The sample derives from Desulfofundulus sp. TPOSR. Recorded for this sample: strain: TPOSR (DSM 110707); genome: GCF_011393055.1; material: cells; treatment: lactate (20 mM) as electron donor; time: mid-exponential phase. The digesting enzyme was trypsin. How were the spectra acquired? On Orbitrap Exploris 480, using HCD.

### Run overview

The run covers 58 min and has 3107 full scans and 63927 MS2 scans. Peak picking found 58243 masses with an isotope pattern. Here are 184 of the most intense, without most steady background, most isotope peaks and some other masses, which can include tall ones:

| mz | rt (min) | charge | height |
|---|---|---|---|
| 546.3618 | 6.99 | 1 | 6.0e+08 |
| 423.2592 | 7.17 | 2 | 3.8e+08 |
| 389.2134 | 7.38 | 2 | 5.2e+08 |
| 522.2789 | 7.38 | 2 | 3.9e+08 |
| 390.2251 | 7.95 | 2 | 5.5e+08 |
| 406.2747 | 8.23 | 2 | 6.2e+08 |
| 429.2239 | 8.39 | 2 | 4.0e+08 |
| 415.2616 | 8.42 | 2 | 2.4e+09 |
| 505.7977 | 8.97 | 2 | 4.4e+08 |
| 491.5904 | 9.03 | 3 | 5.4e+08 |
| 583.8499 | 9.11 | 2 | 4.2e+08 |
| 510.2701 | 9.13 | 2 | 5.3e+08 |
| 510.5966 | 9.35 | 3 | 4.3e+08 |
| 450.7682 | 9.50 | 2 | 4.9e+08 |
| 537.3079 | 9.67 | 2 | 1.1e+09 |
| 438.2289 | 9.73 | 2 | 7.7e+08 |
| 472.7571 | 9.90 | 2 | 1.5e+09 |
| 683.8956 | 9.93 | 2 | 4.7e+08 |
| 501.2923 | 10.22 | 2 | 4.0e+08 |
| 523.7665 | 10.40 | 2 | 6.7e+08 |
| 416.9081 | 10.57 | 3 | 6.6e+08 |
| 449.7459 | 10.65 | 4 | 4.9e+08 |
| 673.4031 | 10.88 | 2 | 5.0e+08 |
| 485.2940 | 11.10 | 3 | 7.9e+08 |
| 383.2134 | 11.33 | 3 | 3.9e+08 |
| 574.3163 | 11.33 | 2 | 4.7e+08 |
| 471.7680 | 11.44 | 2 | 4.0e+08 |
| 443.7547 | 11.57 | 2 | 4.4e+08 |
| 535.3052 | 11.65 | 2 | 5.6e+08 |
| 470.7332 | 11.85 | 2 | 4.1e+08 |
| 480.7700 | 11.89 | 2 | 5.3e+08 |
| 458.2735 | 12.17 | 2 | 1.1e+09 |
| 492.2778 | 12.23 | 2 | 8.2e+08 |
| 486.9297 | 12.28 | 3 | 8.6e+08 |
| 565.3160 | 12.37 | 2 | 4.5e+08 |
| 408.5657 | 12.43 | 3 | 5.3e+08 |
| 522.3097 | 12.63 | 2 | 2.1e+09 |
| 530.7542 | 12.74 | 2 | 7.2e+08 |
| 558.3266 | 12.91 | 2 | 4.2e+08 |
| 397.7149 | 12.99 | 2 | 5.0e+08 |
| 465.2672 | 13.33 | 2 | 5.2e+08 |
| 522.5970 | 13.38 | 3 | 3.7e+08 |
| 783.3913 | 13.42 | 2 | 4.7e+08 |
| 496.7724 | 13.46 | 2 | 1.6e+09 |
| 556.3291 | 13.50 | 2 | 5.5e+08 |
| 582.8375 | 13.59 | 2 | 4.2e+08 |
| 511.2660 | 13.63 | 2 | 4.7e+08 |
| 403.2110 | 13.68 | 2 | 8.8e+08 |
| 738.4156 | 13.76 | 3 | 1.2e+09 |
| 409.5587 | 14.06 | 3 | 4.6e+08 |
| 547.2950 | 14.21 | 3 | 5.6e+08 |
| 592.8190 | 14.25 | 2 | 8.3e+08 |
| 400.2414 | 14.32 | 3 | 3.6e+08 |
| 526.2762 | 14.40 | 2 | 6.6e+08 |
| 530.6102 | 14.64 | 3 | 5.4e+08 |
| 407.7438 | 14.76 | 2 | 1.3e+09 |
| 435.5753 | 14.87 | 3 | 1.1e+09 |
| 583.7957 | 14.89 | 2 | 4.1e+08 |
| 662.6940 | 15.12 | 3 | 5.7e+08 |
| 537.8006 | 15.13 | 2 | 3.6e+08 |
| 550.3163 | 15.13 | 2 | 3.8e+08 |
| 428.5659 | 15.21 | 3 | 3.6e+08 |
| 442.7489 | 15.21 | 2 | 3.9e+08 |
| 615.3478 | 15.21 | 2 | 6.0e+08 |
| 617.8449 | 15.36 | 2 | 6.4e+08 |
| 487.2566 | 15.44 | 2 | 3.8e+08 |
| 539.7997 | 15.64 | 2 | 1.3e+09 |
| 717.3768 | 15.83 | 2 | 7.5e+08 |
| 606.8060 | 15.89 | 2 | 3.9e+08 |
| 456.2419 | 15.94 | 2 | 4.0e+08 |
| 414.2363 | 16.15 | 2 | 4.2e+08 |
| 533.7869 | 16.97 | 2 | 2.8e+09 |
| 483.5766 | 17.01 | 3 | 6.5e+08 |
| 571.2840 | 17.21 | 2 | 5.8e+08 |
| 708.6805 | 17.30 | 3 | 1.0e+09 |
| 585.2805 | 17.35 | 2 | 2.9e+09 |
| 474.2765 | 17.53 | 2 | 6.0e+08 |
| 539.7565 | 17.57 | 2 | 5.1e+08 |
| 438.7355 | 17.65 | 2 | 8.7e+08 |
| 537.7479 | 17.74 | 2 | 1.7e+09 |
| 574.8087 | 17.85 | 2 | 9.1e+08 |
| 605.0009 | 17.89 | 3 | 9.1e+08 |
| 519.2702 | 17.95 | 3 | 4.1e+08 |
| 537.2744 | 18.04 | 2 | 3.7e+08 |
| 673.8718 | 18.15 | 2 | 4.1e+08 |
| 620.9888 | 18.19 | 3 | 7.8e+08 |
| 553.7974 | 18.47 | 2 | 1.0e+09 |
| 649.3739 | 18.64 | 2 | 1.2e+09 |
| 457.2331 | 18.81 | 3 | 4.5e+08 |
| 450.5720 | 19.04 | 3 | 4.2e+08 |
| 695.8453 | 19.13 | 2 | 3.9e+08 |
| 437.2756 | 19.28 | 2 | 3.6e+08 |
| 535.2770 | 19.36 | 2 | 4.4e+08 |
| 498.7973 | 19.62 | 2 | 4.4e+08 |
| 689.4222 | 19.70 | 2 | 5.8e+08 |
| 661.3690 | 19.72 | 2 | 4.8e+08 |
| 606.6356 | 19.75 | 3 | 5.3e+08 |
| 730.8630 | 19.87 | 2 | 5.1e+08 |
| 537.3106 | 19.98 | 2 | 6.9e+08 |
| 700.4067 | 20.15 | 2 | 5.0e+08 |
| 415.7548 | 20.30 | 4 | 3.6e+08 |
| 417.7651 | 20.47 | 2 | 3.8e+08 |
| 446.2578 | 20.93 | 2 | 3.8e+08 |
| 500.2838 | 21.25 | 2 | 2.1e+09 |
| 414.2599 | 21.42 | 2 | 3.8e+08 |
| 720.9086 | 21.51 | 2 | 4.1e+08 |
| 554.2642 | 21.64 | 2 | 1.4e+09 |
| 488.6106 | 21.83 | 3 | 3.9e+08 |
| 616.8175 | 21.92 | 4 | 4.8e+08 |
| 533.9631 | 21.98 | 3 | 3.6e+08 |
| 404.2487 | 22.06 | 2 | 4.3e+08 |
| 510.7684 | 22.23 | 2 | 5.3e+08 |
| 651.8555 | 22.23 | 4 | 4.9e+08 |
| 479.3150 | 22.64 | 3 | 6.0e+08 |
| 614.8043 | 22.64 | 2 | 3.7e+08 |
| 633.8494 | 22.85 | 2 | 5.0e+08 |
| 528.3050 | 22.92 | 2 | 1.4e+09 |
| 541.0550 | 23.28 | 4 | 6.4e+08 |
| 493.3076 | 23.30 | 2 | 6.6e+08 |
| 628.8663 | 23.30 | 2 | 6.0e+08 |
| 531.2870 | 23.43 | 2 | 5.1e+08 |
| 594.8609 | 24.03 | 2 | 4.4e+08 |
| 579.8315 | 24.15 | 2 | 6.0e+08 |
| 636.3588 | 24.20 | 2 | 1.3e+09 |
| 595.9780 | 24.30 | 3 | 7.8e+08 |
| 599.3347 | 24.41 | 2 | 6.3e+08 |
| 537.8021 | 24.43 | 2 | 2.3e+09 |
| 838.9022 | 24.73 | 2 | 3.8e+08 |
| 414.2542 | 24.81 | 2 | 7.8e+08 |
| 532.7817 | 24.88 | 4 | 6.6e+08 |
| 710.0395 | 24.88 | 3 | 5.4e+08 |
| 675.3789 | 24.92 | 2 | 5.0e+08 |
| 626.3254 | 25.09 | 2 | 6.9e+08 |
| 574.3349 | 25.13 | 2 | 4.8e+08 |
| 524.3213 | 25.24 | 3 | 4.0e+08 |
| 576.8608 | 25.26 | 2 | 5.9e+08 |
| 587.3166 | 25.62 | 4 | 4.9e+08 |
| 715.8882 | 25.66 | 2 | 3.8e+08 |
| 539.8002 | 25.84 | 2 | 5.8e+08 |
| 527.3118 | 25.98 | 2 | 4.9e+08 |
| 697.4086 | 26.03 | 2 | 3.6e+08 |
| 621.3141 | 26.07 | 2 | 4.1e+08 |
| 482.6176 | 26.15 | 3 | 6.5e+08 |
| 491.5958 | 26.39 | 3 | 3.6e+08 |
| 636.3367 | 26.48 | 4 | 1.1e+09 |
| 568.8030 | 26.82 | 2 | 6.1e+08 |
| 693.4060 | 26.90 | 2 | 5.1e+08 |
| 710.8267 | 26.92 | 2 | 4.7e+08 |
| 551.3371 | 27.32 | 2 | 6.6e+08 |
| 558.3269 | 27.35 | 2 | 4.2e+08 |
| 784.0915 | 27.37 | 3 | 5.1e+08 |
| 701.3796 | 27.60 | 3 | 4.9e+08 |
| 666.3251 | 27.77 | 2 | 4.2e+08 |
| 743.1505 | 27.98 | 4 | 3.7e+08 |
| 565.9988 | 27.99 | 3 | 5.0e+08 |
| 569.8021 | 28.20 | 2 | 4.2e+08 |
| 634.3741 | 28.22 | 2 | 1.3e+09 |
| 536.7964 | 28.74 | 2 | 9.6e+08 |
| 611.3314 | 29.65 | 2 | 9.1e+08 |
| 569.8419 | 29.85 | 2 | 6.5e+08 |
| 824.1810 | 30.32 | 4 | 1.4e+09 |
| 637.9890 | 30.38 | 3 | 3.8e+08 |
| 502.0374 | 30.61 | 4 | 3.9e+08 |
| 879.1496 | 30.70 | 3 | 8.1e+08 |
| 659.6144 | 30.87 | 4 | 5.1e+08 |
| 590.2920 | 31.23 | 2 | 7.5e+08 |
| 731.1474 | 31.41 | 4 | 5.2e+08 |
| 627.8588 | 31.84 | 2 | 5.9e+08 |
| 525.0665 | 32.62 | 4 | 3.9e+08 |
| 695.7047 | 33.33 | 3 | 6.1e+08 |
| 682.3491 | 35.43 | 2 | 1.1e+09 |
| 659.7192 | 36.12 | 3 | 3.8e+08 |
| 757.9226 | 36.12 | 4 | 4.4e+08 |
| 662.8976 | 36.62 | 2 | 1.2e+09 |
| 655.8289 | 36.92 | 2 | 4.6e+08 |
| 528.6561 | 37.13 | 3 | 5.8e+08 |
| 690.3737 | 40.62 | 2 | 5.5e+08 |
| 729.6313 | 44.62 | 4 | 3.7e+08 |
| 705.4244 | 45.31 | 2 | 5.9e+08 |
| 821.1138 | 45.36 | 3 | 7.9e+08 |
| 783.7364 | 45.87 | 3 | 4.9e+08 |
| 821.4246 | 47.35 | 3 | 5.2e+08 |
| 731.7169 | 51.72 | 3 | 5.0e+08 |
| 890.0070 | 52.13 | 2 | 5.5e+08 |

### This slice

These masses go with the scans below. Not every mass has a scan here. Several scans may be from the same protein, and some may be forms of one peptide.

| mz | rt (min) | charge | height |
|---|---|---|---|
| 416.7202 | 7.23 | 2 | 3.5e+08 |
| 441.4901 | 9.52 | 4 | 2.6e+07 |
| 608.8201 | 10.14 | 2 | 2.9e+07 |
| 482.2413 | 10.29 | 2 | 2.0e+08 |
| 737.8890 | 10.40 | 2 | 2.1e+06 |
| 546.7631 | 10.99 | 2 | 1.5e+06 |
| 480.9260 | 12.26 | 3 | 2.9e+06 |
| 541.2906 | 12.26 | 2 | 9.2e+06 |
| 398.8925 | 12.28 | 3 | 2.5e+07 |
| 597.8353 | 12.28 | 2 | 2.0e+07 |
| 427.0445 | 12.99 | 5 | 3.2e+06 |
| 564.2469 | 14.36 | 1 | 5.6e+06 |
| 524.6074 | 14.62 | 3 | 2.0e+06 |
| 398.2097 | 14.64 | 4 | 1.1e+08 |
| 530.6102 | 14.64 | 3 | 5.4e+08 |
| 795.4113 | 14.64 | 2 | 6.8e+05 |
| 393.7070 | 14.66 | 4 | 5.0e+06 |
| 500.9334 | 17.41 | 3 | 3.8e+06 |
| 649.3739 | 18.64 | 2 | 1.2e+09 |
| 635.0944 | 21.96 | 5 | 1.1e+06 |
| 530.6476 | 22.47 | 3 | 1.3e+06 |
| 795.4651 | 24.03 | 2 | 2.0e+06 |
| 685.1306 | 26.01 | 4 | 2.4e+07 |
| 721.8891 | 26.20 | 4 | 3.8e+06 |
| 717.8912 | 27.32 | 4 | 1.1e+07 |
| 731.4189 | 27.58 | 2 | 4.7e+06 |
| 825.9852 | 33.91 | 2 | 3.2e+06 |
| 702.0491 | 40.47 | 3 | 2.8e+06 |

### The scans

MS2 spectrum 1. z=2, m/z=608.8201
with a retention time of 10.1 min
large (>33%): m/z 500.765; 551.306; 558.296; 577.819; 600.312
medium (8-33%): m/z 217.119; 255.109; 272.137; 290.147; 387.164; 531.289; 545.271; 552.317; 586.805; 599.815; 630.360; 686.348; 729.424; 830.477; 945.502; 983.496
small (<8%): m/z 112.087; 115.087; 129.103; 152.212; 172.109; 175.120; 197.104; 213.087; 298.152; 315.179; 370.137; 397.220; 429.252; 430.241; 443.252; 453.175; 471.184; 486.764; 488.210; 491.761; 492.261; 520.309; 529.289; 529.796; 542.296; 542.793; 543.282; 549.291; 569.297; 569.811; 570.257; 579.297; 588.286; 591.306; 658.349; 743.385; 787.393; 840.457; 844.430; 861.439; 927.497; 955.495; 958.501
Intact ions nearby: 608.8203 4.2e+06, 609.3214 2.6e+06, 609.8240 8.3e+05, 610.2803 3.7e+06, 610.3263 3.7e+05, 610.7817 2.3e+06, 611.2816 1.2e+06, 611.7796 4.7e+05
Possible sequences: {"DRDTVVTGRPT": "confident"}
Source protein: Probable nitronate monooxygenase (SAMN02745219_01236, A0A1M6EL38, Desulfofundulus thermosubterraneus)
Peak identities: y(2) 217.119, y(4) 430.241, y(5) 531.289, y(6) 630.360, y(7) 729.424, y(8) 830.477, y(9) 945.502, y(10)++ 551.306, b(2) 272.137, b(3) 387.164, b(4) 488.210, b(6) 686.348, b(7) 787.393, b(8) 844.430, b(9)++ 500.765, b(10)++ 549.291, y(9)-H2O 927.497, y(10)-H2O++ 542.296, y(10)-NH3++ 542.793, b(2)-NH3 255.109, b(3)-NH3 370.137, b(4)-NH3 471.184, b(5)-NH3 570.257, b(9)-NH3 983.496, b(9)-H2O++ 491.761, precursor-H2O++ 599.815, precursor-NH3++ 600.312, internal TGR 315.179, Imm-R-NH3 112.087, b(9)-H2O++ isotope 492.261

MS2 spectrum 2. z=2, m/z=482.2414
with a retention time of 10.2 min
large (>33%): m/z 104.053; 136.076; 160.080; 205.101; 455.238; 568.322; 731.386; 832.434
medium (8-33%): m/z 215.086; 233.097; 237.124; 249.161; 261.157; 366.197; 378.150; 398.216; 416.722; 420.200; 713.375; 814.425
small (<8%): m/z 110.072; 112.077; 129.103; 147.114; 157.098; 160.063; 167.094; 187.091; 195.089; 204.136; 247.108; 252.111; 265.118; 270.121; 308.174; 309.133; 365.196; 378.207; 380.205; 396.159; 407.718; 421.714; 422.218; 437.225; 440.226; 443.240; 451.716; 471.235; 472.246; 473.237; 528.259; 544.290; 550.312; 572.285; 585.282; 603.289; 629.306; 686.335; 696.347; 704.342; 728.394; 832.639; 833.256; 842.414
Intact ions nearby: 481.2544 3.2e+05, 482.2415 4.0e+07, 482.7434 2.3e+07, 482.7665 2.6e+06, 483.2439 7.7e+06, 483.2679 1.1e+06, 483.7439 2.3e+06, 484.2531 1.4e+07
Possible sequences: {"MTYIGHGGK": "confident"}
Source protein: sulfate adenylyltransferase (SAMN02745219_03055, A0A1M6L4S9, Desulfofundulus thermosubterraneus)
Peak identities: y(1) 147.114, y(2) 204.136, y(3) 261.157, y(4) 398.216, y(5) 455.238, y(6) 568.322, y(7) 731.386, y(7)++ 366.197, y(8) 832.434, y(8)++ 416.722, b(2) 233.097, b(3) 396.159, y(1)-H2O 129.103, y(4)-H2O 380.205, y(8)-H2O 814.425, y(8)-H2O++ 407.718, b(2)-H2O 215.086, b(3)-H2O 378.150, a(2) 205.101, precursor-H2O++ 473.237, internal GH-CO 167.094, internal GH 195.089, internal TY-CO 237.124, internal TY-H2O 247.108, internal GHG 252.111, internal TY 265.118, internal IGH 308.174, internal GHGG 309.133, internal IGHG 365.196, internal TYI 378.207, internal YIGH 471.235, Imm-M 104.053, Imm-H 110.072, Imm-Y 136.076

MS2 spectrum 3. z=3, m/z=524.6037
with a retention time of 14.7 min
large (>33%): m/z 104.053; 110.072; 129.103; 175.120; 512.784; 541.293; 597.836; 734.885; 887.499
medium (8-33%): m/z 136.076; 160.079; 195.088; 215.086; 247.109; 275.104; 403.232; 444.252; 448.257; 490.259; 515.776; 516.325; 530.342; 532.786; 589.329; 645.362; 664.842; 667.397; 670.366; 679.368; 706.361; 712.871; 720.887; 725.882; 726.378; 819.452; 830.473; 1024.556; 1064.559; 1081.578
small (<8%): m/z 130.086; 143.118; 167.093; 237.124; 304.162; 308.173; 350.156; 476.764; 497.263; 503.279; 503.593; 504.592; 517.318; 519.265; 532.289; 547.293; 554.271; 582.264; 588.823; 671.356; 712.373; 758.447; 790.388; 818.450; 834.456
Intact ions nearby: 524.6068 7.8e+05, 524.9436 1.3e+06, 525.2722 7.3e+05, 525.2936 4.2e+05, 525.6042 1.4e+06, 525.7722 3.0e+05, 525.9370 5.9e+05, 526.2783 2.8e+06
Possible sequences: {"MT[Dehydrated]YIGHGGKEIVER": "fairly confident"}
Source protein: sulfate adenylyltransferase (SAMN02745219_03055, A0A1M6L4S9, Desulfofundulus thermosubterraneus)
Peak identities: y(1) 175.120, y(2) 304.162, y(3) 403.232, y(5) 645.362, y(7) 830.473, y(8) 887.499, y(8)++ 444.252, y(9) 1024.556, y(9)++ 512.784, y(10) 1081.578, y(10)++ 541.293, y(11)++ 597.836, y(12)++ 679.368, y(13)++ 720.887, b(2) 215.086, y(10)-NH3 1064.559, y(10)-H2O++ 532.289, y(10)-NH3++ 532.786, y(12)-H2O++ 670.366, y(13)-NH3++ 712.373, a(3) 350.156, internal GH-CO 167.093, internal GH 195.088, internal T[Dehydrated]Y 247.109, internal IGH 308.173, Imm-M 104.053, Imm-H 110.072, Imm-Y 136.076, y(13)-NH3++ isotope 712.871

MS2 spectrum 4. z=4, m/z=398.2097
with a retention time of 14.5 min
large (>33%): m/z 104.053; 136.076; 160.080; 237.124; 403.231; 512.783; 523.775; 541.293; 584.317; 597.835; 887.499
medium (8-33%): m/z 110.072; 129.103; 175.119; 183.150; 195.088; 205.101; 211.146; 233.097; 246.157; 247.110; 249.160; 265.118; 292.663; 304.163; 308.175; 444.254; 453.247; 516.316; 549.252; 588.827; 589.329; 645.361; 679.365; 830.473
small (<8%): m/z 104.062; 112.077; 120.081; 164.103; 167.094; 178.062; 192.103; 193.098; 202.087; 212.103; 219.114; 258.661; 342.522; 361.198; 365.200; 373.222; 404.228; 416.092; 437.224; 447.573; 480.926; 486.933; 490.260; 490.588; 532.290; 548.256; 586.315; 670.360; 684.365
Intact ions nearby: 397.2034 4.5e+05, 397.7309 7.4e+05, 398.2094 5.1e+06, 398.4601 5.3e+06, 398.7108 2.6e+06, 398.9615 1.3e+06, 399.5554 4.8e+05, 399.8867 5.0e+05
Against scan 3, this peptide measures about 18.02 Da heavier. The peaks in common include scan 3's y(5), y(7), y(8), y(8)++, y(9)++, y(10)++, y(11)++ and y(12)++.
Possible sequences: {"MTYIGHGGKEIVER": "confident"}
Source protein: sulfate adenylyltransferase (SAMN02745219_03055, A0A1M6L4S9, Desulfofundulus thermosubterraneus)
Peak identities: y(1) 175.119, y(2) 304.163, y(3) 403.231, y(4) 516.316, y(4)++ 258.661, y(5) 645.361, y(7) 830.473, y(8) 887.499, y(8)++ 444.254, y(9)++ 512.783, y(10)++ 541.293, y(10)+++ 361.198, y(11)++ 597.835, y(12)++ 679.365, y(12)+++ 453.247, y(13)+++ 486.933, b(2) 233.097, y(10)-H2O++ 532.290, y(11)-H2O++ 588.827, y(11)-NH3++ 589.329, y(12)-H2O++ 670.360, b(5)-H2O 548.256, a(2) 205.101, internal GH-CO 167.094, internal GH 195.088, internal TY-CO 237.124, internal TY-H2O 247.110, internal TY 265.118, internal IGH 308.175, Imm-M 104.053, Imm-H 110.072, Imm-Y 136.076

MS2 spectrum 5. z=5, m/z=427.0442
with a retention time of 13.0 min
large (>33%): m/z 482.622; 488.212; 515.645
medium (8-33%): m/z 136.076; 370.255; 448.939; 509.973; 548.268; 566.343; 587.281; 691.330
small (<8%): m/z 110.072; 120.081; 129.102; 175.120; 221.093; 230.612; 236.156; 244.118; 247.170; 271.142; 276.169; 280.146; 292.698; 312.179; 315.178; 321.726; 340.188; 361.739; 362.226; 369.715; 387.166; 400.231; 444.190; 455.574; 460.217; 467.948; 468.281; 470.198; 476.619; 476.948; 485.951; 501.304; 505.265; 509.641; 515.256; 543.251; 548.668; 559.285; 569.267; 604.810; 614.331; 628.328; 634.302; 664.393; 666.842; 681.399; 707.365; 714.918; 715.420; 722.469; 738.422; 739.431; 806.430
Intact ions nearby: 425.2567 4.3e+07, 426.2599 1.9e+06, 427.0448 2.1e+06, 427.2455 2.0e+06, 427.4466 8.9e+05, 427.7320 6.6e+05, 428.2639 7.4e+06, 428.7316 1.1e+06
Possible sequences: {"DRDTVVTGRPTGHPVRVLR": "confident"}
Source protein: Probable nitronate monooxygenase (SAMN02745219_01236, A0A1M6EL38, Desulfofundulus thermosubterraneus)
Peak identities: y(1) 175.120, y(5)++ 321.726, y(6)++ 370.255, y(6)+++ 247.170, y(10)++ 566.343, y(12)+++ 448.939, y(13)+++ 482.622, y(14)+++ 515.645, y(15)+++ 548.668, b(3) 387.166, b(4) 488.212, b(5) 587.281, b(12)++ 628.328, y(6)-NH3 722.469, y(6)-NH3++ 361.739, y(12)-NH3++ 664.393, y(13)-NH3++ 714.918, b(4)-H2O 470.198, b(5)-H2O 569.267, a(4) 460.217, a(5) 559.285, internal TGR 315.178, Imm-H 110.072, y(13)-NH3++ isotope 715.420

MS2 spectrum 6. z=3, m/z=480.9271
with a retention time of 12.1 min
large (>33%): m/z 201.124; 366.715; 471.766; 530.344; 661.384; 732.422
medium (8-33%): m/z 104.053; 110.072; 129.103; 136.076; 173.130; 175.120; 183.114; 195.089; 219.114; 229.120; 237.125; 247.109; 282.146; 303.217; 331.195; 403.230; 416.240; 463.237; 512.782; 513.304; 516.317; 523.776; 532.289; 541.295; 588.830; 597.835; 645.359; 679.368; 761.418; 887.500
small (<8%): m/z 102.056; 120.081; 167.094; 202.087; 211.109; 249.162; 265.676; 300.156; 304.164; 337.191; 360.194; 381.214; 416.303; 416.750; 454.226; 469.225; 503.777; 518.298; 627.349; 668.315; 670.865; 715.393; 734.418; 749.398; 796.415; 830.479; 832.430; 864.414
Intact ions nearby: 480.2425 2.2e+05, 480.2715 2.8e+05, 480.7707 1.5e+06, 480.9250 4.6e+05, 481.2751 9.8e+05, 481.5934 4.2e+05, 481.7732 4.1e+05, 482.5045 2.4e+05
Against scan 3, this peptide measures about 131.03 Da lighter. Recurring here: scan 3's y(3), y(5), y(7), y(8), y(9)++, y(10)++, y(11)++ and y(12)++.
Possible sequences: {"T[Dehydrated]YIGHGGKEIVER": "fairly confident"}
Source protein: sulfate adenylyltransferase (SAMN02745219_03055, A0A1M6L4S9, Desulfofundulus thermosubterraneus)
Peak identities: y(1) 175.120, y(2) 304.164, y(3) 403.230, y(4) 516.317, y(5) 645.359, y(7) 830.479, y(8) 887.500, y(9)++ 512.782, y(10)++ 541.295, y(11)++ 597.835, y(12)++ 679.368, b(2) 247.109, b(3) 360.194, b(7) 668.315, b(8) 796.415, b(9)++ 463.237, y(5)-H2O 627.349, y(9)-H2O++ 503.777, y(10)-H2O++ 532.289, y(11)-H2O++ 588.830, b(9)-H2O++ 454.226, a(2) 219.114, Imm-E 102.056, Imm-H 110.072, Imm-Y 136.076

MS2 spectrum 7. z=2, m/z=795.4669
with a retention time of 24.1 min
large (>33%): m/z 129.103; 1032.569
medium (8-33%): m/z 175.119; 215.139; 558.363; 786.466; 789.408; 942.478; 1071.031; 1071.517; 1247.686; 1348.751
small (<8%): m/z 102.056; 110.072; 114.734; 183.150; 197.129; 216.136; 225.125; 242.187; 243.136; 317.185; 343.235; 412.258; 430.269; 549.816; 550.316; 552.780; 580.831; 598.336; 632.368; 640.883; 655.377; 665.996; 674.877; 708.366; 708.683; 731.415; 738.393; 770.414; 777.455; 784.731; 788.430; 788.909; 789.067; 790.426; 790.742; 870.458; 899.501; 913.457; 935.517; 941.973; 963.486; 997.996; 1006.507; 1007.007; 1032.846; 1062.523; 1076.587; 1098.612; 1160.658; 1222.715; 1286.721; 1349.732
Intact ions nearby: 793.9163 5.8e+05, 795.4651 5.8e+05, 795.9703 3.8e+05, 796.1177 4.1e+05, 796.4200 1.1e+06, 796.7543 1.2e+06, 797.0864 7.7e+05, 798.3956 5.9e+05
Possible sequences: {"KLTSKPFGVNVMLR": "confident"}
Source protein: Probable nitronate monooxygenase (SAMN02745219_01236, A0A1M6EL38, Desulfofundulus thermosubterraneus)
Peak identities: y(1) 175.119, y(6) 731.415, y(8) 935.517, y(9) 1032.569, y(10) 1160.658, y(10)++ 580.831, y(11) 1247.686, y(12) 1348.751, y(12)++ 674.877, b(2) 242.187, b(3) 343.235, b(4) 430.269, b(5) 558.363, b(4)-H2O 412.258, precursor-H2O++ 786.466, internal LT-H2O 197.129, internal LT 215.139, internal SK 216.136, internal TSK 317.185

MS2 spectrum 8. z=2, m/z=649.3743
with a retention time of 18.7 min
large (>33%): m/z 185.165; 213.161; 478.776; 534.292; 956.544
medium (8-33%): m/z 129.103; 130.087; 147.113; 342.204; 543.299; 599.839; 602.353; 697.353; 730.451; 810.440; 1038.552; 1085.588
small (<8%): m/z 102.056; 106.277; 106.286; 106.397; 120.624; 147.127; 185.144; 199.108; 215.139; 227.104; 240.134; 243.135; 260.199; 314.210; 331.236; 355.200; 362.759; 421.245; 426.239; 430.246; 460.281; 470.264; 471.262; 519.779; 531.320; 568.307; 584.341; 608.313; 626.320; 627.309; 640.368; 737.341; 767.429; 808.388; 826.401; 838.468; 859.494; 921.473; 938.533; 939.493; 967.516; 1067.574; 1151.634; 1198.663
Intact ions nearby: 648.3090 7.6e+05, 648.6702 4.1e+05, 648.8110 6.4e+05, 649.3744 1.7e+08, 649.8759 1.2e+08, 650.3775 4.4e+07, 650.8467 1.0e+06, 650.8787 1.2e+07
Possible sequences: {"VLEPEKAAEAIK": "confident"}
Source protein: sulfate adenylyltransferase (SAMN02745219_03055, A0A1M6L4S9, Desulfofundulus thermosubterraneus)
Peak identities: y(1) 147.113, y(2) 260.199, y(3) 331.236, y(4) 460.281, y(5) 531.320, y(6) 602.353, y(7) 730.451, y(8) 859.494, y(8)++ 430.246, y(9) 956.544, y(9)++ 478.776, y(10) 1085.588, y(10)++ 543.299, y(11) 1198.663, y(11)++ 599.839, b(2) 213.161, b(3) 342.204, b(5) 568.307, b(7) 767.429, b(8) 838.468, b(9) 967.516, b(10) 1038.552, b(10)++ 519.779, b(11) 1151.634, y(1)-H2O 129.103, y(1)-NH3 130.087, y(6)-H2O 584.341, y(9)-H2O 938.533, y(9)-NH3++ 470.264, y(10)-H2O 1067.574, y(10)-H2O++ 534.292, b(4)-H2O 421.245, a(2) 185.165, a(3) 314.210, precursor-H2O++ 640.368, internal EP-CO 199.108, internal LE-CO 215.139, internal EP 227.104, internal LE 243.135, internal PEK 355.200, internal PEKA 426.239, internal PEKAAE 626.320, Imm-E 102.056

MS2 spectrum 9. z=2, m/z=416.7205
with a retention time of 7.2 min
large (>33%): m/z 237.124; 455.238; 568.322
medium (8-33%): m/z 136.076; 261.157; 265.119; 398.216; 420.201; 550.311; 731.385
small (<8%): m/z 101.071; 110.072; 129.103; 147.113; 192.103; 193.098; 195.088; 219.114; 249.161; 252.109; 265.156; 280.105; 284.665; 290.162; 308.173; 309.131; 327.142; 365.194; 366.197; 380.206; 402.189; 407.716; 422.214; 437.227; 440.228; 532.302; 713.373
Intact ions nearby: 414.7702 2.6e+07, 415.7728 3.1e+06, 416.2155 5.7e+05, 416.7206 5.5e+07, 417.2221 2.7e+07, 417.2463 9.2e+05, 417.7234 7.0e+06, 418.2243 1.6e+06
Against scan 2, the neutral mass is about 131.04 Da lighter. The peaks in common include scan 2's y(1), y(3), y(4), y(5), y(6), y(7) and y(7)++. Shifted by that mass: that scan's b(3) to 265.119 (b(2) here).
Possible sequences: {"TYIGHGGK": "confident"}
Source protein: sulfate adenylyltransferase (SAMN02745219_03055, A0A1M6L4S9, Desulfofundulus thermosubterraneus)
Peak identities: y(1) 147.113, y(3) 261.157, y(4) 398.216, y(5) 455.238, y(6) 568.322, y(6)++ 284.665, y(7) 731.385, y(7)++ 366.197, b(2) 265.119, y(1)-H2O 129.103, y(4)-H2O 380.206, a(2) 237.124, precursor-H2O++ 407.716, internal GH 195.088, internal GHG 252.109, internal IGH 308.173, internal GHGG 309.131, internal IGHG 365.194, Imm-H 110.072, Imm-Y 136.076

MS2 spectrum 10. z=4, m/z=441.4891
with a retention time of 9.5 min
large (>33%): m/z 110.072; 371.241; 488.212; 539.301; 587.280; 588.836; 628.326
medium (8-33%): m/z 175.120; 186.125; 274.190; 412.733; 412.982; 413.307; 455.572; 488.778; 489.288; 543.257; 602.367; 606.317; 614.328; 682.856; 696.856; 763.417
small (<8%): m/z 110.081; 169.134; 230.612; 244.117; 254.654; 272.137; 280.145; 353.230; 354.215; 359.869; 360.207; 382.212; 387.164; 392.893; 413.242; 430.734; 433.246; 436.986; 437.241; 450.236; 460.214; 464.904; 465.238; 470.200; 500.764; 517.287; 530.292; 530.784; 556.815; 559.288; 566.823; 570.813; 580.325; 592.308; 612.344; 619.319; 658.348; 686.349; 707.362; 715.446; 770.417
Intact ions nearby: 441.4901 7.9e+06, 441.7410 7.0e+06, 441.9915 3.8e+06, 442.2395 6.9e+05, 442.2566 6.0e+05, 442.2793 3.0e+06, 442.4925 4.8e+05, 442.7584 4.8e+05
Against scan 5, the neutral mass is about 368.26 Da lighter. Shared peaks include that scan's b(3), b(4), b(5), b(12)++ and y(1). Shifted by that mass, divided by the ion's charge: that scan's y(6)++ to 186.125 (y(3)++ here), y(10)++ to 382.212 (y(7)++ here), y(13)+++ to 359.869 (y(10)+++ here), y(14)+++ to 392.893 (y(11)+++ here).
Possible sequences: {"DRDTVVTGRPTGHPVR": "confident"}
Source protein: Probable nitronate monooxygenase (SAMN02745219_01236, A0A1M6EL38, Desulfofundulus thermosubterraneus)
Peak identities: y(1) 175.120, y(2) 274.190, y(3) 371.241, y(3)++ 186.125, y(4)++ 254.654, y(7) 763.417, y(7)++ 382.212, y(9)++ 488.778, y(10)++ 539.301, y(10)+++ 359.869, y(11)++ 588.836, y(11)+++ 392.893, y(15)++++ 412.733, b(2) 272.137, b(3) 387.164, b(4) 488.212, b(5) 587.280, b(6) 686.349, b(9)++ 500.764, b(12)++ 628.326, b(13)++ 696.856, b(13)+++ 464.904, y(3)-H2O 353.230, y(3)-NH3 354.215, y(10)-H2O++ 530.292, y(10)-NH3++ 530.784, y(11)-NH3++ 580.325, b(4)-H2O 470.200, b(12)-H2O++ 619.319, a(4) 460.214, a(5) 559.288, precursor-H2O++++ 436.986, Imm-H 110.072, y(10)+++ isotope 360.207, y(15)++++ isotope 412.982, precursor-H2O++++ isotope 437.241, b(13)+++ isotope 465.238

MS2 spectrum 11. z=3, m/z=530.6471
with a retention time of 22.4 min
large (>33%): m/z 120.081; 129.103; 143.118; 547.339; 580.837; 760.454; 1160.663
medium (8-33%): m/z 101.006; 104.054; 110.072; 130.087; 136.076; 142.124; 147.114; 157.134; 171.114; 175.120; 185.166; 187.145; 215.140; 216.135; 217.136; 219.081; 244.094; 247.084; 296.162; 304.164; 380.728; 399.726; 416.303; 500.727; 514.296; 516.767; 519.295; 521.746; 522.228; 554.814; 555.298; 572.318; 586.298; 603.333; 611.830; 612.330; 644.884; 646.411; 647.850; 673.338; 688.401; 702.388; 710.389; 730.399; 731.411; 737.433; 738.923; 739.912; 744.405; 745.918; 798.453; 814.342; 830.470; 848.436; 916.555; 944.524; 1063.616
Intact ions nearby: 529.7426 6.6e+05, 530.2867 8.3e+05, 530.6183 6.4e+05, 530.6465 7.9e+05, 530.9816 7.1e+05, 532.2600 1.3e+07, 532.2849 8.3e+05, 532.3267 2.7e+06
Possible sequences: unknown

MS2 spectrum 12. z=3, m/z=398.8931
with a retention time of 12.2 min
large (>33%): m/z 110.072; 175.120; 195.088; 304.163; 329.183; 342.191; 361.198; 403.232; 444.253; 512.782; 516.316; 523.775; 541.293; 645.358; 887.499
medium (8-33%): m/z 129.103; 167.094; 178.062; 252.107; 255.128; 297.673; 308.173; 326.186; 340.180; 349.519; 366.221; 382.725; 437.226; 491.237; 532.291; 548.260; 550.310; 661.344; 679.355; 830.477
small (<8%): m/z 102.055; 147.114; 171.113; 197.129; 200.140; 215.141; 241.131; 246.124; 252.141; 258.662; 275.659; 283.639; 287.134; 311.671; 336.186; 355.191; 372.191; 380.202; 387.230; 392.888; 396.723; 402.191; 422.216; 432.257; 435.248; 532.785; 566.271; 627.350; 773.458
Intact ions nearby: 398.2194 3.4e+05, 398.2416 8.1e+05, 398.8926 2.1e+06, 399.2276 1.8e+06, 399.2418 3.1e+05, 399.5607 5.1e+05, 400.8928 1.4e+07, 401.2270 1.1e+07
Against scan 4, this peptide measures about 395.15 Da lighter. The peaks in common include that scan's y(4)++, y(5), y(7), y(8), y(8)++, y(9)++, y(10)++ and y(10)+++.
Possible sequences: {"IGHGGKEIVER": "confident"}
Source protein: sulfate adenylyltransferase (SAMN02745219_03055, A0A1M6L4S9, Desulfofundulus thermosubterraneus)
Peak identities: y(1) 175.120, y(2) 304.163, y(3) 403.232, y(4) 516.316, y(4)++ 258.662, y(5) 645.358, y(6) 773.458, y(6)++ 387.230, y(7) 830.477, y(8) 887.499, y(8)++ 444.253, y(9)++ 512.782, y(9)+++ 342.191, y(10)++ 541.293, y(10)+++ 361.198, b(2) 171.113, b(3) 308.173, b(5) 422.216, b(6) 550.310, b(6)++ 275.659, b(7) 679.355, b(7)++ 340.180, b(8)++ 396.723, y(2)-NH3 287.134, y(5)-H2O 627.350, y(8)-H2O++ 435.248, y(10)-NH3++ 532.785, b(7)-H2O 661.344, precursor-H2O+++ 392.888, internal GH-CO 167.094, internal GH 195.088, internal GGKE 372.191, Imm-E 102.055, Imm-H 110.072

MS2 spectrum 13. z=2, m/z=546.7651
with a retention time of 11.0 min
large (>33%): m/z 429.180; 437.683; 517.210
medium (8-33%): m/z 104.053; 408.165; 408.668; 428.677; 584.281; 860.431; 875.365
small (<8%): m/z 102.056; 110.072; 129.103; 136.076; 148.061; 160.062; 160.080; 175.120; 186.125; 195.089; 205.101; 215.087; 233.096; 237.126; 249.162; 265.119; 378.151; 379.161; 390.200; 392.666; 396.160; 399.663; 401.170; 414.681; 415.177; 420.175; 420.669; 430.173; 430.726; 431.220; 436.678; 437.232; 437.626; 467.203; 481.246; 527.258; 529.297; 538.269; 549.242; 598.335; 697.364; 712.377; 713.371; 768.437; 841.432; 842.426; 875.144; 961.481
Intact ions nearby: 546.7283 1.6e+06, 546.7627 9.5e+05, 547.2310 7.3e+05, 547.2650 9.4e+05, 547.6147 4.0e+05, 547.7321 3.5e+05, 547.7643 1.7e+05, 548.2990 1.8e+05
Against scan 2, the neutral mass is about 129.05 Da heavier. Recurring here: that scan's b(2) and b(3). Shifted by that mass: scan 2's y(3) to 390.200 (y(4) here), y(4) to 527.258 (y(5) here), y(5) to 584.281 (y(6) here), y(6) to 697.364 (y(7) here), y(7) to 860.431 (y(8) here).
Possible sequences: {"MTYIGHGGKE": "confident"}
Source protein: sulfate adenylyltransferase (SAMN02745219_03055, A0A1M6L4S9, Desulfofundulus thermosubterraneus)
Peak identities: y(1) 148.061, y(4) 390.200, y(5) 527.258, y(6) 584.281, y(7) 697.364, y(8) 860.431, y(9) 961.481, y(9)++ 481.246, b(2) 233.096, b(3) 396.160, y(8)-H2O 842.426, b(2)-H2O 215.087, b(3)-H2O 378.151, a(2) 205.101, Imm-E 102.056, Imm-M 104.053, Imm-H 110.072, Imm-Y 136.076

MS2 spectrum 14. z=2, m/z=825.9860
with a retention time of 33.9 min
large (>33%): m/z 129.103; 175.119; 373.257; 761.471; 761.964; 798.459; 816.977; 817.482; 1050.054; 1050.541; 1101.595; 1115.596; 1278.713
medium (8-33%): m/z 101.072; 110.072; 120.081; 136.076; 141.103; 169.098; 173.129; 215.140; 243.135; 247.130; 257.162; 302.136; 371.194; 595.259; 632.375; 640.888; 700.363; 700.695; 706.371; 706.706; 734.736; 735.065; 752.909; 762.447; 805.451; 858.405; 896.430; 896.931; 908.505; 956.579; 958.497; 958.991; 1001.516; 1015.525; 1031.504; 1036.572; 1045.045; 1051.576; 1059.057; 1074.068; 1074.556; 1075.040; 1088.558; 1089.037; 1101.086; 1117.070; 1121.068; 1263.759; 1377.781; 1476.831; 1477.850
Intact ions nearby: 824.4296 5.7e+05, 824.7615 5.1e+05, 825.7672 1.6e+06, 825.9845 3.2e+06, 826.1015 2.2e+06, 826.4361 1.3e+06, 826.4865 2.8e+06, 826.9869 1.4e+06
Possible sequences: no reliable match

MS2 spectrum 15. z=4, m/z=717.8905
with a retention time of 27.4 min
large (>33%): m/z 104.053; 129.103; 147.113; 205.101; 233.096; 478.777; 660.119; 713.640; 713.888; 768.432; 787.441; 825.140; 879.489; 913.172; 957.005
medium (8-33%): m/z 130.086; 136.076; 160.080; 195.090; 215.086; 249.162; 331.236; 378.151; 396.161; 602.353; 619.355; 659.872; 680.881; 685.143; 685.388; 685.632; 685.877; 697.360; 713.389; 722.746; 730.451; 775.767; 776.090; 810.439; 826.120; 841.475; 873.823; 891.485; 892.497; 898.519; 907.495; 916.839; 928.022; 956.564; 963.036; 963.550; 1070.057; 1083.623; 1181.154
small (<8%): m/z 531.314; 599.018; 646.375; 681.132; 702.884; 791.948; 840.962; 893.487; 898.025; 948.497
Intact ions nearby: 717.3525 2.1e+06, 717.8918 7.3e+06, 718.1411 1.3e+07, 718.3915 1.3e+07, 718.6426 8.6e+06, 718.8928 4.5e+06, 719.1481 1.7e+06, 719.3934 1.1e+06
Relative to scan 4, the neutral mass is about 1278.72 Da heavier. Shared peaks include that scan's b(2). Moved by the same mass, divided by the ion's charge: that scan's y(4)++ to 898.025 (y(16)++ here), y(8)++ to 1083.623 (y(20)++ here), y(10)+++ to 787.441 (y(22)+++ here), y(12)+++ to 879.489 (y(24)+++ here), y(13)+++ to 913.172 (y(25)+++ here).
Possible sequences: {"MTYIGHGGKEIVERVLEPEKAAEAIK": "confident"}
Source protein: sulfate adenylyltransferase (SAMN02745219_03055, A0A1M6L4S9, Desulfofundulus thermosubterraneus)
Peak identities: y(1) 147.113, y(3) 331.236, y(5) 531.314, y(6) 602.353, y(7) 730.451, y(9)++ 478.777, y(14)++ 791.948, y(15)++ 841.475, y(16)++ 898.025, y(16)+++ 599.018, y(20)++ 1083.623, y(20)+++ 722.746, y(21)+++ 768.432, y(22)+++ 787.441, y(23)+++ 825.140, y(24)+++ 879.489, y(24)++++ 659.872, y(25)+++ 913.172, b(2) 233.096, b(3) 396.161, b(17)++ 957.005, b(19)++ 1070.057, y(1)-H2O 129.103, y(1)-NH3 130.086, b(2)-H2O 215.086, b(3)-H2O 378.151, b(17)-NH3++ 948.497, a(2) 205.101, precursor-H2O++++ 713.389, precursor-NH3++++ 713.640, internal GH 195.090, Imm-M 104.053, Imm-Y 136.076, y(24)++++ isotope 660.119, precursor-NH3++++ isotope 713.888, y(16)++ isotope 898.519

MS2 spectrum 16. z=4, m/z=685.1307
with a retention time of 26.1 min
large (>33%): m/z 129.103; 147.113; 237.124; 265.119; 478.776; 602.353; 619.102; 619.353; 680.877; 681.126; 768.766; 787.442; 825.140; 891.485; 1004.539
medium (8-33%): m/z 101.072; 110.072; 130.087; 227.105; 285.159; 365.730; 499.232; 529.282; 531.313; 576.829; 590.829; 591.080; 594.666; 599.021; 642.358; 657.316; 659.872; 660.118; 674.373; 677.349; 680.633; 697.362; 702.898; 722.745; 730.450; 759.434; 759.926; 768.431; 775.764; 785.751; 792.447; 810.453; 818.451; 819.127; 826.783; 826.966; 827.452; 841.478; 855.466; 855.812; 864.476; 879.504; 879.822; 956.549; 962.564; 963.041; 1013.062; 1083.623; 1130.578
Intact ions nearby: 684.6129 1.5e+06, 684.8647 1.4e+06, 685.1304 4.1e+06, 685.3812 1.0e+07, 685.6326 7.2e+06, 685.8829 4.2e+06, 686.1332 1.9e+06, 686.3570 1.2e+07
Relative to scan 15, this peptide measures about 131.04 Da lighter. Recurring here: that scan's y(16)+++, y(20)++, y(20)+++, y(21)+++, y(22)+++, y(23)+++, y(24)+++ and y(24)++++. Moved by the same mass, divided by the ion's charge: scan 15's b(3) to 265.119 (b(2) here), b(17)++ to 891.485 (b(16)++ here), b(19)++ to 1004.539 (b(18)++ here).
Possible sequences: {"TYIGHGGKEIVERVLEPEKAAEAIK": "confident"}
Source protein: sulfate adenylyltransferase (SAMN02745219_03055, A0A1M6L4S9, Desulfofundulus thermosubterraneus)
Peak identities: y(1) 147.113, y(5) 531.313, y(6) 602.353, y(7) 730.450, y(7)++ 365.730, y(9) 956.549, y(9)++ 478.776, y(15)++ 841.478, y(16)+++ 599.021, y(17)++ 962.564, y(20)++ 1083.623, y(20)+++ 722.745, y(21)+++ 768.431, y(22)+++ 787.442, y(23)+++ 825.140, y(23)++++ 619.102, y(24)+++ 879.504, y(24)++++ 659.872, b(2) 265.119, b(15)++ 826.966, b(16)++ 891.485, b(16)+++ 594.666, b(18)++ 1004.539, b(23)+++ 826.783, b(24)+++ 864.476, y(1)-H2O 129.103, y(1)-NH3 130.087, y(11)-H2O++ 590.829, b(15)-NH3++ 818.451, a(2) 237.124, precursor-H2O++++ 680.633, precursor-NH3++++ 680.877, internal EP 227.105, Imm-H 110.072, y(23)++++ isotope 619.353, y(24)++++ isotope 660.118, precursor-NH3++++ isotope 681.126, y(21)+++ isotope 768.766

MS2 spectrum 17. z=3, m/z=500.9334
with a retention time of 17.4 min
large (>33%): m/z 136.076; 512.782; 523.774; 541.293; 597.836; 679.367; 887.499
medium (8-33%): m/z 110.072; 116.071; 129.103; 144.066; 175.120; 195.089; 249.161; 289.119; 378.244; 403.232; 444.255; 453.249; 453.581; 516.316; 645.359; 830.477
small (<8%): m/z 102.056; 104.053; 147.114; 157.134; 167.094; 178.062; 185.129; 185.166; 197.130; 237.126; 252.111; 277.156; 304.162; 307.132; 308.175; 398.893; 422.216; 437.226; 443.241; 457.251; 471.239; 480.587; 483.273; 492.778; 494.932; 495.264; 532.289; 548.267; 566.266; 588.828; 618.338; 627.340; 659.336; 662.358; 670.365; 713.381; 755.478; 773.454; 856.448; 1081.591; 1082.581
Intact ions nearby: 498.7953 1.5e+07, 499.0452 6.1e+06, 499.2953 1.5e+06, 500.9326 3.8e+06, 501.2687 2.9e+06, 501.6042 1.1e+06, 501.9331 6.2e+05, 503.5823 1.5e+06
Against scan 6, the neutral mass is about 60.02 Da heavier. The peaks in common include that scan's y(4), y(5), y(7), y(8), y(9)++, y(10)++, y(11)++ and y(12)++. Shifted by that mass: that scan's b(2) to 307.132.
Possible sequences: {"[Acetyl]-TYIGHGGKEIVER": "confident"}
Source protein: sulfate adenylyltransferase (SAMN02745219_03055, A0A1M6L4S9, Desulfofundulus thermosubterraneus)
Peak identities: y(1) 175.120, y(2) 304.162, y(3) 403.232, y(4) 516.316, y(5) 645.359, y(6) 773.454, y(7) 830.477, y(8) 887.499, y(8)++ 444.255, y(9)++ 512.782, y(10)++ 541.293, y(11)++ 597.836, y(11)+++ 398.893, y(12)++ 679.367, y(12)+++ 453.249, b(1) 144.066, b(2) 307.132, y(10)-H2O++ 532.289, y(11)-H2O++ 588.828, y(12)-H2O++ 670.365, b(2)-H2O 289.119, a(1) 116.071, precursor-H2O+++ 494.932, internal GH-CO 167.094, internal GH 195.089, internal YI-CO 249.161, internal GHG 252.111, internal YI 277.156, internal IGH 308.175, internal YIGH 471.239, Imm-E 102.056, Imm-H 110.072, Imm-Y 136.076, y(12)+++ isotope 453.581, precursor-H2O+++ isotope 495.264

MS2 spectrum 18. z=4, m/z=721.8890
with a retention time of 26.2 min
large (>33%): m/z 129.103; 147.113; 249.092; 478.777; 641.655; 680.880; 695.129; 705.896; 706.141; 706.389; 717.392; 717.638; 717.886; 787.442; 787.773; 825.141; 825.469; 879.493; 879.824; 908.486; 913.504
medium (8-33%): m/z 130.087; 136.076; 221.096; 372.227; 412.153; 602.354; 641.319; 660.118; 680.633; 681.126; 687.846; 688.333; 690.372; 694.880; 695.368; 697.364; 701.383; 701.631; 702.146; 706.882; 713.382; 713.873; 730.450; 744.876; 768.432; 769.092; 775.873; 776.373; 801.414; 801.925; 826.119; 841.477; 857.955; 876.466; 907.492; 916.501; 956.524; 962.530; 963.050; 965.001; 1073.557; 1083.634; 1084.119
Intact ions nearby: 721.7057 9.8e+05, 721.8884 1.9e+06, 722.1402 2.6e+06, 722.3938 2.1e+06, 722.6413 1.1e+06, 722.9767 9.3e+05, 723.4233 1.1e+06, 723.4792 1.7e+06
Relative to scan 15, this peptide measures about 15.99 Da heavier. Recurring here: scan 15's y(6), y(7), y(9)++, y(15)++, y(21)+++, y(22)+++, y(23)+++ and y(24)+++. Shifted by that mass, divided by the ion's charge: scan 15's b(2) to 249.092, b(3) to 412.153, b(17)++ to 965.001.
Possible sequences: {"M[Oxidation]TYIGHGGKEIVERVLEPEKAAEAIK": "fairly confident"}
Source protein: sulfate adenylyltransferase (SAMN02745219_03055, A0A1M6L4S9, Desulfofundulus thermosubterraneus)
Peak identities: y(1) 147.113, y(6) 602.354, y(7) 730.450, y(9)++ 478.777, y(15)++ 841.477, y(17)++ 962.530, y(21)+++ 768.432, y(22)+++ 787.442, y(23)+++ 825.141, y(24)+++ 879.493, b(2) 249.092, b(3) 412.153, b(17)++ 965.001, y(1)-H2O 129.103, y(1)-NH3 130.087, a(2) 221.096, precursor-H2O++++ 717.392, precursor-NH3++++ 717.638, Imm-Y 136.076, precursor-NH3++++ isotope 717.886, y(22)+++ isotope 787.773, y(23)+++ isotope 825.469, y(24)+++ isotope 879.824

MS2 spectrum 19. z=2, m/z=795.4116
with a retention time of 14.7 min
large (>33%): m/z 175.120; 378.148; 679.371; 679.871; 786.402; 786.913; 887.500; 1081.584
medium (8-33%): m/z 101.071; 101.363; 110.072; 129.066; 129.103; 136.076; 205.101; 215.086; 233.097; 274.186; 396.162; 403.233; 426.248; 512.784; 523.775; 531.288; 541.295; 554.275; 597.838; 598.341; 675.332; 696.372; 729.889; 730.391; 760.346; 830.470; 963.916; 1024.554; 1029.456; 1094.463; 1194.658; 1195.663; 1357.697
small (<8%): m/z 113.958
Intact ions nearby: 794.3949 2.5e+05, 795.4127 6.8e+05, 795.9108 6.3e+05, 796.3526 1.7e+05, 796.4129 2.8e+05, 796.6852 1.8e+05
Same neutral mass as scan 4, at another charge and at about the same time. Recurring here: that scan's y(1), y(3), y(7), y(8), y(9)++, y(10)++, y(11)++ and y(12)++.
Possible sequences: {"MTYIGHGGKEIVER": "confident"}
Source protein: sulfate adenylyltransferase (SAMN02745219_03055, A0A1M6L4S9, Desulfofundulus thermosubterraneus)
Peak identities: y(1) 175.120, y(3) 403.233, y(7) 830.470, y(8) 887.500, y(9) 1024.554, y(9)++ 512.784, y(10) 1081.584, y(10)++ 541.295, y(11) 1194.658, y(11)++ 597.838, y(12)++ 679.371, y(13)++ 729.889, b(2) 233.097, b(3) 396.162, b(7) 760.346, b(2)-H2O 215.086, b(3)-H2O 378.148, a(2) 205.101, precursor-H2O++ 786.402, Imm-H 110.072, Imm-Y 136.076, y(11)++ isotope 598.341, y(12)++ isotope 679.871, y(13)++ isotope 730.391, y(11) isotope 1195.663

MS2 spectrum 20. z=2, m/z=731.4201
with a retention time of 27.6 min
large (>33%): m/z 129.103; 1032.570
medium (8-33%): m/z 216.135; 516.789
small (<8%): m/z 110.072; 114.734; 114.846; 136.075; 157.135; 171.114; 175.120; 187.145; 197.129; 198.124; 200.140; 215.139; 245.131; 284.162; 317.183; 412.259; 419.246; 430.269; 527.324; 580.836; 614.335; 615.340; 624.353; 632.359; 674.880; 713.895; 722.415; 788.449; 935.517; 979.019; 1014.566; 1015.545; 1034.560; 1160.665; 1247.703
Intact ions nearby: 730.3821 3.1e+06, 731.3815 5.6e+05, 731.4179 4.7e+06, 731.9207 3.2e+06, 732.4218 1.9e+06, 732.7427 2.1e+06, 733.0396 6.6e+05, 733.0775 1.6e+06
Relative to scan 7, this peptide measures about 128.09 Da lighter. Shared peaks include that scan's y(1), y(8), y(9), y(10), y(10)++, y(11) and y(12)++. Moved by the same mass: that scan's b(3) to 215.139 (b(2) here), b(5) to 430.269 (b(4) here).
Possible sequences: {"LTSKPFGVNVMLR": "confident"}
Source protein: Probable nitronate monooxygenase (SAMN02745219_01236, A0A1M6EL38, Desulfofundulus thermosubterraneus)
Peak identities: y(1) 175.120, y(3) 419.246, y(5) 632.359, y(7) 788.449, y(8) 935.517, y(9) 1032.570, y(9)++ 516.789, y(10) 1160.665, y(10)++ 580.836, y(11) 1247.703, y(11)++ 624.353, y(12)++ 674.880, b(2) 215.139, b(4) 430.269, b(5) 527.324, y(9)-NH3 1015.545, b(2)-H2O 197.129, b(3)-H2O 284.162, b(4)-H2O 412.259, a(2) 187.145, precursor-H2O++ 722.415, internal SK-H2O 198.124, internal SK 216.135, internal PF 245.131, internal TSK 317.183, internal PFGVNV 614.335

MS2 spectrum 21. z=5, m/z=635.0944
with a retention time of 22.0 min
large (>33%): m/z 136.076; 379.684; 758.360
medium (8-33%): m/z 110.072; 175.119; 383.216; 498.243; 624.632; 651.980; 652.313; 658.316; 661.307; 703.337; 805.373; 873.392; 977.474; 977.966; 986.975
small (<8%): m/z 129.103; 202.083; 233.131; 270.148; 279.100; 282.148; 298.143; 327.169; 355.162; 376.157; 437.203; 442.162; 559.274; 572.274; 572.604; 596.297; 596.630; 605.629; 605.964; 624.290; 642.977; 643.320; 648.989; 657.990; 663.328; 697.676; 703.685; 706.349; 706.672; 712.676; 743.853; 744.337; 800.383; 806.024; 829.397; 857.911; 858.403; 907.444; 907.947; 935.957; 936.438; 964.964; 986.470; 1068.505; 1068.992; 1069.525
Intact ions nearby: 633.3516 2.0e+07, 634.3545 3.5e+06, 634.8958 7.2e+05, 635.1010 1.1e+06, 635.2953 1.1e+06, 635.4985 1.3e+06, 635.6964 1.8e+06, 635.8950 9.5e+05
Possible sequences: {"SNLGLSHHM[Oxidation]FGRD[Dehydrated]HAGVGTYYDPYDAHR": "doubtful", "SNLGLS[Dehydrated]HHM[Oxidation]FGRDHAGVGTYYDPYDAHR": "doubtful"}
The fragments leave the site open.
Source protein: a variant or close relative of sulfate adenylyltransferase (SAMN02745219_03055, A0A1M6L4S9, Desulfofundulus thermosubterraneus), if the peptide is right
Peak identities, assuming the first: y(1) 175.119, y(3) 383.216, y(4) 498.243, y(5) 661.307, y(6) 758.360, y(6)++ 379.684, y(7) 873.392, y(7)++ 437.203, b(2) 202.083, b(16)++ 858.403, b(16)+++ 572.604, b(17)++ 907.947, b(17)+++ 605.629, b(18)++ 936.438, b(18)+++ 624.632, b(19)++ 986.975, b(19)+++ 658.316, b(20)++ 1068.505, b(20)+++ 712.676, b(22)+++ 805.373, b(3)-NH3 298.143, b(4)-NH3 355.162, b(8)-NH3 829.397, b(19)-H2O++ 977.966, internal YD 279.100, internal YYD 442.162, Imm-H 110.072, Imm-Y 136.076, b(17)+++ isotope 605.964

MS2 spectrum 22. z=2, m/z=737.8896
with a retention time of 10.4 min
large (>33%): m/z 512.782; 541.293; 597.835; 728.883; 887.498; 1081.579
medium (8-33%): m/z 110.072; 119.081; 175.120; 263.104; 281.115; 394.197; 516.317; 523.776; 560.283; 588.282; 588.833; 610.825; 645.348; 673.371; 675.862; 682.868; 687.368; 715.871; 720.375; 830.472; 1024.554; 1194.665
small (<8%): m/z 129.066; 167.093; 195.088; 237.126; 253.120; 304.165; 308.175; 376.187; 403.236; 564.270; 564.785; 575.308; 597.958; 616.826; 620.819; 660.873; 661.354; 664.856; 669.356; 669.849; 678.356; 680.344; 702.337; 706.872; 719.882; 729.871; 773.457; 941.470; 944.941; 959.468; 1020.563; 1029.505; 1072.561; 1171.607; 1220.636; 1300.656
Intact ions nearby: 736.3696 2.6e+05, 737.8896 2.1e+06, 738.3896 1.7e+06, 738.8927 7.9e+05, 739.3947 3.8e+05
Possible sequences: none found

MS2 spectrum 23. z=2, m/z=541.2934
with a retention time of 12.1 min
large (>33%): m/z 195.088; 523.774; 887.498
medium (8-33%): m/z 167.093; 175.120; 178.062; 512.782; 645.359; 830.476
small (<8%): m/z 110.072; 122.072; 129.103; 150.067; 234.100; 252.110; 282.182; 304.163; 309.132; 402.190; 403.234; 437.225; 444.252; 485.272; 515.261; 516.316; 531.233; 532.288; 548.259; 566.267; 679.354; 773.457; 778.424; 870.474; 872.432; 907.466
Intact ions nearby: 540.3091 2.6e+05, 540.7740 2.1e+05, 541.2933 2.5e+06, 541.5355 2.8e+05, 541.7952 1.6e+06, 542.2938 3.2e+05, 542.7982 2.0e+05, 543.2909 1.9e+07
Compared with scan 12, this peptide measures about 113.09 Da lighter. The two peak together, so the shorter may have broken off the longer in the ion source. Shared peaks include scan 12's y(3), y(4), y(5), y(6), y(7), y(8), y(8)++ and y(9)++. Shifted by that mass: scan 12's b(3) to 195.088 (b(2) here), b(5) to 309.132 (b(4) here), b(6) to 437.225 (b(5) here), b(7) to 566.267 (b(6) here).
Possible sequences: {"GHGGKEIVER": "confident"}
Source protein: sulfate adenylyltransferase (SAMN02745219_03055, A0A1M6L4S9, Desulfofundulus thermosubterraneus)
Peak identities: y(1) 175.120, y(2) 304.163, y(3) 403.234, y(4) 516.316, y(5) 645.359, y(6) 773.457, y(7) 830.476, y(8) 887.498, y(8)++ 444.252, y(9)++ 512.782, b(2) 195.088, b(3) 252.110, b(4) 309.132, b(5) 437.225, b(6) 566.267, b(7) 679.354, b(8) 778.424, b(9) 907.466, y(8)-NH3 870.474, b(3)-H2O 234.100, b(6)-H2O 548.259, a(2) 167.093, precursor-H2O++ 532.288, Imm-H 110.072

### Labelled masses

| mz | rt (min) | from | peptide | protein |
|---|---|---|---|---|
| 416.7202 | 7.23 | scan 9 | TYIGHGGK | sulfate adenylyltransferase (A0A1M6L4S9) |
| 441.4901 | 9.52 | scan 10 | DRDTVVTGRPTGHPVR | Probable nitronate monooxygenase (A0A1M6EL38) |
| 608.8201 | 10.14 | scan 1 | DRDTVVTGRPT | Probable nitronate monooxygenase (A0A1M6EL38) |
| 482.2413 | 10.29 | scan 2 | MTYIGHGGK | sulfate adenylyltransferase (A0A1M6L4S9) |
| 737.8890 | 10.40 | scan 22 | no label | - |
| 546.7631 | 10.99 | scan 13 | MTYIGHGGKE | sulfate adenylyltransferase (A0A1M6L4S9) |
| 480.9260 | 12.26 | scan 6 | T[Dehydrated]YIGHGGKEIVER | sulfate adenylyltransferase (A0A1M6L4S9) |
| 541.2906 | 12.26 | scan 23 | GHGGKEIVER | sulfate adenylyltransferase (A0A1M6L4S9) |
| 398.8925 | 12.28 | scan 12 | IGHGGKEIVER | sulfate adenylyltransferase (A0A1M6L4S9) |
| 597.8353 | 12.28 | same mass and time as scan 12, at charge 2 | IGHGGKEIVER | sulfate adenylyltransferase (A0A1M6L4S9) |
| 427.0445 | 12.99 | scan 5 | DRDTVVTGRPTGHPVRVLR | Probable nitronate monooxygenase (A0A1M6EL38) |
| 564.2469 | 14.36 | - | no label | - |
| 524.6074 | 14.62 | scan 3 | MT[Dehydrated]YIGHGGKEIVER | sulfate adenylyltransferase (A0A1M6L4S9) |
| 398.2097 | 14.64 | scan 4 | MTYIGHGGKEIVER | sulfate adenylyltransferase (A0A1M6L4S9) |
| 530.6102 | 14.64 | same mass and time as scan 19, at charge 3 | MTYIGHGGKEIVER | sulfate adenylyltransferase (A0A1M6L4S9) |
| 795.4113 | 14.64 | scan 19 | MTYIGHGGKEIVER | sulfate adenylyltransferase (A0A1M6L4S9) |
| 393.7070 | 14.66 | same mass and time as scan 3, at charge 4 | MT[Dehydrated]YIGHGGKEIVER | sulfate adenylyltransferase (A0A1M6L4S9) |
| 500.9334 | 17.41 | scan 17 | [Acetyl]-TYIGHGGKEIVER | sulfate adenylyltransferase (A0A1M6L4S9) |
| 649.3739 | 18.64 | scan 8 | VLEPEKAAEAIK | sulfate adenylyltransferase (A0A1M6L4S9) |
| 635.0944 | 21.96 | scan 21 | SNLGLSHHM[Oxidation]FGRD[Dehydrated]HAGVGTYYDPYDAHR (only a guess) | a variant or close relative of sulfate adenylyltransferase (A0A1M6L4S9), if the peptide is right |
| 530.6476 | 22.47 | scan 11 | no label | - |
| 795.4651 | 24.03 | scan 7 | KLTSKPFGVNVMLR | Probable nitronate monooxygenase (A0A1M6EL38) |
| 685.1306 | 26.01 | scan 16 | TYIGHGGKEIVERVLEPEKAAEAIK | sulfate adenylyltransferase (A0A1M6L4S9) |
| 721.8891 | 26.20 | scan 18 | M[Oxidation]TYIGHGGKEIVERVLEPEKAAEAIK | sulfate adenylyltransferase (A0A1M6L4S9) |
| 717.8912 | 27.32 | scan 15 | MTYIGHGGKEIVERVLEPEKAAEAIK | sulfate adenylyltransferase (A0A1M6L4S9) |
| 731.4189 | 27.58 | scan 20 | LTSKPFGVNVMLR | Probable nitronate monooxygenase (A0A1M6EL38) |
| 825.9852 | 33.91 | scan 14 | no label | - |
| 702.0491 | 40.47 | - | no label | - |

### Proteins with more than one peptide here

- Scans 1, 5, 7, 10 and 20: 5 peptides of Probable nitronate monooxygenase (SAMN02745219_01236, A0A1M6EL38, Desulfofundulus thermosubterraneus). These scans cover residues 41-54 and 196-214 of its 297 residues.
- Scans 2, 3, 4, 6, 8, 9, 12, 13, 15, 16, 17, 18, 19 and 23: 10 peptides of sulfate adenylyltransferase (SAMN02745219_03055, A0A1M6L4S9, Desulfofundulus thermosubterraneus). These scans cover residues 1-26 of its 420 residues. Scan 21 may belong here too.